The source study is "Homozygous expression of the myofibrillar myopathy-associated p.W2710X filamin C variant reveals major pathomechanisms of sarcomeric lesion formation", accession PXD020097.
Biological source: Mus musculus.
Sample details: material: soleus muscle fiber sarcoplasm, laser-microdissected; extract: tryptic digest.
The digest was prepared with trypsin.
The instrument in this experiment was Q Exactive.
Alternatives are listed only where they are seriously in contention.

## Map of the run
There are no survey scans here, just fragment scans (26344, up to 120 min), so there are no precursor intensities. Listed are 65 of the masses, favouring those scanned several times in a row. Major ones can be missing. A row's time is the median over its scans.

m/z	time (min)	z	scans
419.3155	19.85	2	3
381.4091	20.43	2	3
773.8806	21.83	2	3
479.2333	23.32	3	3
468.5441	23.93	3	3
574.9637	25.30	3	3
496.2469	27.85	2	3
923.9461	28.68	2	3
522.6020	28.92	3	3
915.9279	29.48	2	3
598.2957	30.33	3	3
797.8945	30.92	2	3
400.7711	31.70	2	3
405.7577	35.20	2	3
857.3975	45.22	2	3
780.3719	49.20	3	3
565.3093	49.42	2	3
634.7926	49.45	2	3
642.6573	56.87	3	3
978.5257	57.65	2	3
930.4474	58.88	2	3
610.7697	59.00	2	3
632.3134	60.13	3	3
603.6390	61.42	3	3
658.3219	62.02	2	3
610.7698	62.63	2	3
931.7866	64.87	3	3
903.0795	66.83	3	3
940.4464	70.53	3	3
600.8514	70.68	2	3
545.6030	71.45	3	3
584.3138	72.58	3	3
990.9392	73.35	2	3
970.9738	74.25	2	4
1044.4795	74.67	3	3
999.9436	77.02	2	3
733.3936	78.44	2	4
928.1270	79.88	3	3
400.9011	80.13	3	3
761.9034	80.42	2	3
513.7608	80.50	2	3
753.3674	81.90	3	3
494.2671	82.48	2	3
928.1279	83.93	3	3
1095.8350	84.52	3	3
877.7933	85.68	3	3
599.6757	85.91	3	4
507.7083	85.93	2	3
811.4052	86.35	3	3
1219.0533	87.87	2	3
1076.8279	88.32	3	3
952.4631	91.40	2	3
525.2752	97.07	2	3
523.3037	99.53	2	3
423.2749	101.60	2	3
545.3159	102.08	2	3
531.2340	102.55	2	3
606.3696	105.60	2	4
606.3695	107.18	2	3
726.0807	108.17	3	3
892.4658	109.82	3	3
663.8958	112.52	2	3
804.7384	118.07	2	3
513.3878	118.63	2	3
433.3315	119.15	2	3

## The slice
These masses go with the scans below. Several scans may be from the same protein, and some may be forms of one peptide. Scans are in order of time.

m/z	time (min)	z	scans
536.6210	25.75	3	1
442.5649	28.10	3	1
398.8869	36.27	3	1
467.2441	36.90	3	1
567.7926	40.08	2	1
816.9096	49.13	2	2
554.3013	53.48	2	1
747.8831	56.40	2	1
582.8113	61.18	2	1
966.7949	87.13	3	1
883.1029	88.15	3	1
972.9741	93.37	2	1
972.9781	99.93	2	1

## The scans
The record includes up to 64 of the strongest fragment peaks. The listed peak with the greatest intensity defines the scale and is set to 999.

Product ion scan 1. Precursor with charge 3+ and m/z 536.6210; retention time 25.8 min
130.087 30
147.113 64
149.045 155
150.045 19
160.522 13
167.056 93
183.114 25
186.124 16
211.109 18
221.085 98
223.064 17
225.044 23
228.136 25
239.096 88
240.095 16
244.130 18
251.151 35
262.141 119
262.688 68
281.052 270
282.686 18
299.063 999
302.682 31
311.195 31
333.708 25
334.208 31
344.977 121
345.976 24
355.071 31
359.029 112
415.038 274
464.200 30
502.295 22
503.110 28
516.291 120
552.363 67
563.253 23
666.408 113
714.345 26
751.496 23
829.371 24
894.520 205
Top hit: [+57.0215]-RKPLNIDHLSDDK
Certainty: about even
Next best: RK[+57.0215]PLNIDHLSDDK - less likely
These differ only in where the modification sits.
Protein: Troponin T, fast skeletal muscle (Tnnt3, Q9QZ47), if the peptide is right
Ions assigned for the leading candidate:
mz,ion
130.087,y1-NH3
147.113,y1
244.130,y2-H2O
262.141,y2
333.708,b5++
464.200,y4
516.291,b8++
552.363,b4
666.408,b5
714.345,y6
829.371,y7
894.520,b7

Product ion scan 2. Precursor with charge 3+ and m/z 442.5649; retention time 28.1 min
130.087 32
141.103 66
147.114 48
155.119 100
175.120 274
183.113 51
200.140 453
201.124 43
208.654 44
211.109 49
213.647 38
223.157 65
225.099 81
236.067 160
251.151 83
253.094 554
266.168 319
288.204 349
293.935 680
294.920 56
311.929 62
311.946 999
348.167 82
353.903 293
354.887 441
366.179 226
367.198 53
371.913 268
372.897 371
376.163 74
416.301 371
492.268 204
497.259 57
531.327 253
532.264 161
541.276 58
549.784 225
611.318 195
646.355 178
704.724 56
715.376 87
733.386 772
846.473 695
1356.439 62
Top hit: NIDHLSDDKLR
Certainty: almost certain
Protein: Troponin T, fast skeletal muscle (Tnnt3, Q9QZ47)
Ions assigned:
mz,ion
175.120,y1
183.113,internal LS-H2O
200.140,a2
201.124,internal LS
208.654,y3++
211.109,b2-NH3
223.157,internal HL-CO
225.099,internal DH-CO
251.151,internal HL
253.094,internal DH
266.168,y4++
288.204,y2
366.179,internal IDH
367.198,y6++
416.301,y3
492.268,y8++
531.327,y4
541.276,y9-NH3++
549.784,y9++
646.355,y5
715.376,y6-H2O
733.386,y6
846.473,y7

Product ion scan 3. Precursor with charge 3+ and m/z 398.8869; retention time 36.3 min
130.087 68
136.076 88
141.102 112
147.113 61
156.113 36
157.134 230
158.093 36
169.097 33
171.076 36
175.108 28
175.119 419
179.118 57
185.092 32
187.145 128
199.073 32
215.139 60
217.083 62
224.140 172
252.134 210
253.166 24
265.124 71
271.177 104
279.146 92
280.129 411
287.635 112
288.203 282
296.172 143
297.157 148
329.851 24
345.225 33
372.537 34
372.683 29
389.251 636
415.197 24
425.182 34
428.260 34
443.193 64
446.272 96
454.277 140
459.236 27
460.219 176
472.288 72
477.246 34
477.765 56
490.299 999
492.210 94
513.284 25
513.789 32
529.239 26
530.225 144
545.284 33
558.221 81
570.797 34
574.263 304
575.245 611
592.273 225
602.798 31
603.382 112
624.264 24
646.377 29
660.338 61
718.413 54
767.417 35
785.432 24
Top hit: [+57.0215]-QKYDITTLR
Certainty: about even
Next best: QK[+57.0215]YDITTLR - less likely
These differ only in where the modification sits.
Protein: Troponin T, fast skeletal muscle (Tnnt3, Q9QZ47), if the peptide is right
Ions assigned for the leading candidate:
mz,ion
136.076,Imm-Y
158.093,a1
175.119,y1
187.145,internal IT-CO
215.139,internal IT
271.177,y2-NH3
287.635,b4-H2O++
288.203,y2
296.172,b2-H2O
297.157,b2-NH3
389.251,y3
459.236,b3-H2O
460.219,b3-NH3
472.288,y4-H2O
477.246,b3
490.299,y4
574.263,b4-H2O
575.245,b4-NH3
592.273,b4
603.382,y5
718.413,y6

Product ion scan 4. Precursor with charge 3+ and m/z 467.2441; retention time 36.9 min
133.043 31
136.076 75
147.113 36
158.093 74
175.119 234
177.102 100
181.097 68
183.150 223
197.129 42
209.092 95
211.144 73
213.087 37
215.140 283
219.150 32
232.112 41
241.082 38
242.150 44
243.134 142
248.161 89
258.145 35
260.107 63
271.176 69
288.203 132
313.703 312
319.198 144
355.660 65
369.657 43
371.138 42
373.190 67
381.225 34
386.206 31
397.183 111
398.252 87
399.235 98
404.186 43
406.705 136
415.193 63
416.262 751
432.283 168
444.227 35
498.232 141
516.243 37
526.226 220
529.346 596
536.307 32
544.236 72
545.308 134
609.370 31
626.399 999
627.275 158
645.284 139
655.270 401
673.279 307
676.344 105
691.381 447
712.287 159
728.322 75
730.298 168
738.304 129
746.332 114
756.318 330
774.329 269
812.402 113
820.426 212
Top hit: EEREETPIQLR
Certainty: almost certain
Protein: Telethonin (Tcap, O70548)
Ions assigned:
mz,ion
158.093,y1-NH3
175.119,y1
183.150,internal PI-CO
211.144,internal PI
241.082,b2-H2O
242.150,internal IQ
271.176,y2-NH3
288.203,y2
313.703,y5++
397.183,b3-H2O
398.252,y3-H2O
399.235,y3-NH3
415.193,b3
416.262,y3
516.243,a4
526.226,b4-H2O
529.346,y4
544.236,b4
609.370,y5-NH3
626.399,y5
645.284,a5
655.270,b5-H2O
673.279,b5
746.332,a6
756.318,b6-H2O
774.329,b6

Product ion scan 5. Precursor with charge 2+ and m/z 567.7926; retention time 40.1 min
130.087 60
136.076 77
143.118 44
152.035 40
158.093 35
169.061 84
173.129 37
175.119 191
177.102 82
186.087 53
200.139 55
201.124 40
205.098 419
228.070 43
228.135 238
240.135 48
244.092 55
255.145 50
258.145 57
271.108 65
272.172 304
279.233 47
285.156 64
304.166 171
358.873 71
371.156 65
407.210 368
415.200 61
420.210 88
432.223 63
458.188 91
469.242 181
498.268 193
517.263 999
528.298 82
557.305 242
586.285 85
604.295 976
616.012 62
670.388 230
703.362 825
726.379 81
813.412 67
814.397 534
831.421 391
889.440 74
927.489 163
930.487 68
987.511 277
Top hit: FGVQVSPSGEK
Certainty: almost certain
Protein: NADH dehydrogenase [ubiquinone] iron-sulfur protein 6, mitochondrial (Ndufs6, P52503)
Ions assigned:
mz,ion
130.087,y1-NH3
177.102,a2
200.139,internal VQ-CO
205.098,b2
228.135,internal VQ
258.145,y2-H2O
285.156,internal GVQ
304.166,b3
371.156,internal PSGE
407.210,y8-H2O++
415.200,b4-NH3
420.210,y4
432.223,b4
517.263,y5
586.285,y6-H2O
604.295,y6
703.362,y7
813.412,y8-H2O
814.397,y8-NH3
831.421,y8
930.487,y9
987.511,y10

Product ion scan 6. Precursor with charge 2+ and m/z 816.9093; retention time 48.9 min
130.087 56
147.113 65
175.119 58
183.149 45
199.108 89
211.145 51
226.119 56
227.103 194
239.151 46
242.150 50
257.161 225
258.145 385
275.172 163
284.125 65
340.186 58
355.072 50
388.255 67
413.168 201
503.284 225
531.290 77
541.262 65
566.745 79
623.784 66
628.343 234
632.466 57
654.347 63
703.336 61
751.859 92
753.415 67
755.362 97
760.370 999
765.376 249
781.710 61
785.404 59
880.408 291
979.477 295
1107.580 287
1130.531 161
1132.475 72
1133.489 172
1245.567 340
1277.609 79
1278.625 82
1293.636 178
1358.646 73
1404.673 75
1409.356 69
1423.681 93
Top hit: IPEGEKVDFDDIQK
Certainty: almost certain
Protein: Troponin T, fast skeletal muscle (Tnnt3, Q9QZ47)
Ions assigned:
mz,ion
130.087,y1-NH3
147.113,y1
183.149,a2
199.108,internal PE-CO
211.145,b2
227.103,internal PE
242.150,internal IQ
257.161,y2-H2O
258.145,y2-NH3
275.172,y2
284.125,internal PEG
340.186,b3
388.255,y3
413.168,internal PEGE
503.284,y4
541.262,internal PEGEK
654.347,b6
703.336,y12-NH3++
751.859,y13-NH3++
753.415,b7
760.370,y13++
765.376,y6
880.408,y7
979.477,y8
1107.580,y9
1130.531,b10
1245.567,b11
1293.636,y11
1358.646,b12
1404.673,y12-H2O

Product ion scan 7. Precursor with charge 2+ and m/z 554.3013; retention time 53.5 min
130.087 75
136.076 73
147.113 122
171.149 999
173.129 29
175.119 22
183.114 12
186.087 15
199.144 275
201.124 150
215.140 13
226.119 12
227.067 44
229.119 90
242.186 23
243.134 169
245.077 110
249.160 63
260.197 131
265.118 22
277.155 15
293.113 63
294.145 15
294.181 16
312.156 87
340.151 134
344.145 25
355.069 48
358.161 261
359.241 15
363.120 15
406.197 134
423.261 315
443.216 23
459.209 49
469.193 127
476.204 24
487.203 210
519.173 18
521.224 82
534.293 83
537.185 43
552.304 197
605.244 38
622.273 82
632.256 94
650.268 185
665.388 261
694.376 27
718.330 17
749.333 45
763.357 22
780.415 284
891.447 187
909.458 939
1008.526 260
Top hit: VVEDIEYLK
Certainty: almost certain
Protein: NADH dehydrogenase [ubiquinone] 1 alpha subcomplex subunit 10, mitochondrial (Ndufa10, Q99LC3)
Ions assigned:
mz,ion
130.087,y1-NH3
136.076,Imm-Y
147.113,y1
171.149,a2
199.144,b2
201.124,internal VE-CO
215.140,internal IE-CO
227.067,internal ED-H2O
229.119,internal VE
242.186,y2-H2O
243.134,internal IE
245.077,internal ED
249.160,internal YL-CO
260.197,y2
265.118,internal EY-CO
277.155,internal YL
293.113,internal EY
340.151,internal EDI-H2O
344.145,internal VED
358.161,internal EDI
406.197,internal IEY
423.261,y3
443.216,b4
487.203,internal EDIE
521.224,internal DIEY
534.293,y4-H2O
552.304,y4
665.388,y5
780.415,y6
891.447,y7-H2O
909.458,y7
1008.526,y8

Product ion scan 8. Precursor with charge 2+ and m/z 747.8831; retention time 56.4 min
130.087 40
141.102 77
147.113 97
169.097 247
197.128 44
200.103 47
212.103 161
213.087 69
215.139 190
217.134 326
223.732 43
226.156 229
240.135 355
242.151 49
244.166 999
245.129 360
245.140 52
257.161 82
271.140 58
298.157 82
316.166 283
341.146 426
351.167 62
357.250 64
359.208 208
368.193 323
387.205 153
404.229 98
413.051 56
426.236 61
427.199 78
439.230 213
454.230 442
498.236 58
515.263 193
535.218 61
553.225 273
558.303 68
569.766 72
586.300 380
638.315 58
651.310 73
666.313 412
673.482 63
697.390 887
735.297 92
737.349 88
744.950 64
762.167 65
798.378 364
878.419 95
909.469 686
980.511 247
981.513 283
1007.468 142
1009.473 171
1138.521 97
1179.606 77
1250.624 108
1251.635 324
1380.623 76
Top hit: FPAAQAPDPNEIPK
Certainty: highly likely
Protein: Actin-binding LIM protein 1 (Ablim1, Q8K4G5)
Ions assigned:
mz,ion
130.087,y1-NH3
141.102,internal PA-CO
147.113,y1
169.097,internal PA
200.103,internal AQ
212.103,internal PN
213.087,internal PD
217.134,a2
226.156,y2-H2O
240.135,internal PAA
244.166,y2
245.129,b2
271.140,internal AAQ
298.157,b3-H2O
316.166,b3
341.146,internal PNE
357.250,y3
359.208,a4
368.193,internal PAAQ
387.205,b4
439.230,internal PAAQA
454.230,internal PNEI
498.236,b5-NH3
515.263,b5
553.225,internal PDPNE
558.303,a6
586.300,b6
666.313,internal PDPNEI
697.390,y6
798.378,b8
909.469,y8
980.511,y9
981.513,y9 13C
1009.473,b10
1138.521,b11
1179.606,y11

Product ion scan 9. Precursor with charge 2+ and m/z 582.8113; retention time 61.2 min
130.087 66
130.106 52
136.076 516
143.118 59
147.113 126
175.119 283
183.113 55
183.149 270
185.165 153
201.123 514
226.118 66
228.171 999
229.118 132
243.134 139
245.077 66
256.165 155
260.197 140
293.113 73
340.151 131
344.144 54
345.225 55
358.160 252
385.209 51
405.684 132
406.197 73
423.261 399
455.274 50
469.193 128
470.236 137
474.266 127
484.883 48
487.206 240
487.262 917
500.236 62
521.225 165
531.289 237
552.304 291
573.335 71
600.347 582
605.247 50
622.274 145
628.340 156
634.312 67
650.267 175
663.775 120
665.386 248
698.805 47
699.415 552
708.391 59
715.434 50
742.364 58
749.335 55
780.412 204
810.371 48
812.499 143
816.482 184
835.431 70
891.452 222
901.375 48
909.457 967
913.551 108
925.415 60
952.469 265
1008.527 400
Relative to scan 7, this peptide measures about 57.02 Da heavier. The peaks in common include that scan's y1, y2, y3, y4, y5, y6, y7 and y8. Shifted by that mass: scan 7's b2 to 256.165, b4 to 500.236.
Top hit: [+57.0215]-VVEDIEYLK
Certainty: highly likely
Protein: NADH dehydrogenase [ubiquinone] 1 alpha subcomplex subunit 10, mitochondrial (Ndufa10, Q99LC3)
Ions assigned:
mz,ion
130.087,y1-NH3
136.076,Imm-Y
147.113,y1
228.171,a2
256.165,b2
260.197,y2
340.151,internal EDI-H2O
344.144,internal VED
358.160,internal EDI
385.209,b3
406.197,internal IEY
423.261,y3
487.206,internal EDIE
500.236,b4
521.225,internal DIEY
552.304,y4
665.386,y5
742.364,b6
780.412,y6
891.452,y7-H2O
909.457,y7
1008.527,y8

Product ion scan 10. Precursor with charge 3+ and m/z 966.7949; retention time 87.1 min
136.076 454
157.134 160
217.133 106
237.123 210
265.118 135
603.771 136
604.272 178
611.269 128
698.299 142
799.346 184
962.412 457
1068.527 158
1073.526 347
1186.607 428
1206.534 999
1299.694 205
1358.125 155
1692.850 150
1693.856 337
Top hit: AIYDIERPDLITYEPFYTSGYEDK
Certainty: highly likely
Protein: Actin-binding LIM protein 1 (Ablim1, Q8K4G5)
Ions assigned:
mz,ion
136.076,Imm-Y
157.134,a2
237.123,internal TY-CO
265.118,internal TY
603.771,y10++
604.272,y10++ 13C
611.269,y5
698.299,y6
799.346,y7
962.412,y8
1073.526,b9
1186.607,b10
1206.534,y10
1299.694,b11
1692.850,b14

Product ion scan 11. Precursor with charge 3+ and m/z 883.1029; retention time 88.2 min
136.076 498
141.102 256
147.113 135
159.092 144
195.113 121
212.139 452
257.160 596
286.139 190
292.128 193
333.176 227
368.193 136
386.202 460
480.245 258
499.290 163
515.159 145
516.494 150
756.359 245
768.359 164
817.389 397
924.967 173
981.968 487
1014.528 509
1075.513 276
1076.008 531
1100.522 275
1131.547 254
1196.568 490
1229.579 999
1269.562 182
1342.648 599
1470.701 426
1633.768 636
Top hit: [+57.0215]-AKELWDTLYQLETDKFEFGEK
Certainty: more likely than not
Next best: AK[+57.0215]ELWDTLYQLETDKFEFGEK - less likely
These differ only in where the modification sits.
Protein: Troponin T, fast skeletal muscle (Tnnt3, Q9QZ47), if the peptide is right
Ions assigned for the leading candidate:
mz,ion
136.076,Imm-Y
147.113,y1
159.092,Imm-W
257.160,b2
292.128,internal YQ
333.176,y3
368.193,b3-H2O
386.202,b3
480.245,y4
499.290,b4
756.359,y6
817.389,y13++
981.968,y16++
1014.528,b8
1075.513,b17-H2O++
1076.008,b17-NH3++
1100.522,y9
1131.547,y18++
1342.648,y11
1470.701,y12
1633.768,y13

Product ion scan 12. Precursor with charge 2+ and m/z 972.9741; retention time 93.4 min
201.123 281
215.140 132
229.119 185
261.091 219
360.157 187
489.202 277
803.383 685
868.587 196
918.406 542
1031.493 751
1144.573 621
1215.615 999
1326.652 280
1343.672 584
Top hit: DLMELQALIDSH[+57.0215]FEAR
Certainty: about even
Next best: DLMELQALIDSHFE[+57.0215]AR - less likely
These differ only in where the modification sits.
Protein: Troponin T, fast skeletal muscle (Tnnt3, Q9QZ47), if the peptide is right
Ions assigned for the leading candidate:
mz,ion
201.123,a2
229.119,b2
261.091,internal ME
360.157,b3
489.202,b4
803.383,y6
918.406,y7
1031.493,y8
1144.573,y9
1215.615,y10
1326.652,y11-NH3
1343.672,y11

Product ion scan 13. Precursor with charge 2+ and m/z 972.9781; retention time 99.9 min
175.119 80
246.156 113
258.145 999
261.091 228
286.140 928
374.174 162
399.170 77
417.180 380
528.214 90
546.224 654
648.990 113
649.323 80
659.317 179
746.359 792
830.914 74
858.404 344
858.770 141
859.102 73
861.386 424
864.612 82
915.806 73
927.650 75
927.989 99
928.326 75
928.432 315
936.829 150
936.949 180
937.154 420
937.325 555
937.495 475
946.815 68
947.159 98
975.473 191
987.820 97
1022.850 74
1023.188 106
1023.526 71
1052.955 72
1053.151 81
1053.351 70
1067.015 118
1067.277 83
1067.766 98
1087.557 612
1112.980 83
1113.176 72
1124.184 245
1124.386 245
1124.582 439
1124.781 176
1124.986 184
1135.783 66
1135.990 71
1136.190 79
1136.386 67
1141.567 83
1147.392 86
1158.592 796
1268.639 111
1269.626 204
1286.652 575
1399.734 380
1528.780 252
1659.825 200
Top hit: [+57.0215]-DLMELQALIDSHFEAR
Certainty: about even
Next best: D[+57.0215]LMELQALIDSHFEAR - less likely
These differ only in where the modification sits.
Protein: Troponin T, fast skeletal muscle (Tnnt3, Q9QZ47), if the peptide is right
Ions assigned for the leading candidate:
mz,ion
175.119,y1
246.156,y2
258.145,a2
261.091,internal ME
286.140,b2
374.174,internal LME
399.170,b3-H2O
417.180,b3
528.214,b4-H2O
546.224,b4
746.359,y6
858.404,b7
861.386,y7
1087.557,y9
1141.567,y10-NH3
1158.592,y10
1399.734,y12
1528.780,y13
1659.825,y14

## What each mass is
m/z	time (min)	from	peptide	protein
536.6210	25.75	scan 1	[+57.0215]-RKPLNIDHLSDDK (uncertain)	Tnnt3, if the peptide is right
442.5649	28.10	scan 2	NIDHLSDDKLR	Tnnt3
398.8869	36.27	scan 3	[+57.0215]-QKYDITTLR (uncertain)	Tnnt3, if the peptide is right
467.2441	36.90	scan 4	EEREETPIQLR	Tcap
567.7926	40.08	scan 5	FGVQVSPSGEK	Ndufs6
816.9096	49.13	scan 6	IPEGEKVDFDDIQK	Tnnt3
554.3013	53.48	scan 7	VVEDIEYLK	Ndufa10
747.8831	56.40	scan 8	FPAAQAPDPNEIPK	Ablim1
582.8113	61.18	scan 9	[+57.0215]-VVEDIEYLK	Ndufa10
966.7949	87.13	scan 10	AIYDIERPDLITYEPFYTSGYEDK	Ablim1
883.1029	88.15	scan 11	[+57.0215]-AKELWDTLYQLETDKFEFGEK (uncertain)	Tnnt3, if the peptide is right
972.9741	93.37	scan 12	DLMELQALIDSH[+57.0215]FEAR (uncertain)	Tnnt3, if the peptide is right
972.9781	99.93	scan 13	[+57.0215]-DLMELQALIDSHFEAR (uncertain)	Tnnt3, if the peptide is right

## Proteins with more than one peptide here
- Scans 2 and 6: 2 peptides of Troponin T, fast skeletal muscle (Tnnt3, Q9QZ47). These scans cover residues 62-75 and 201-211 of its 272 residues. Scans 1, 3, 11, 12 and 13 may belong here too.
- Scans 8 and 10: 2 peptides of Actin-binding LIM protein 1 (Ablim1, Q8K4G5). These scans cover residues 438-461 and 634-647 of its 861 residues.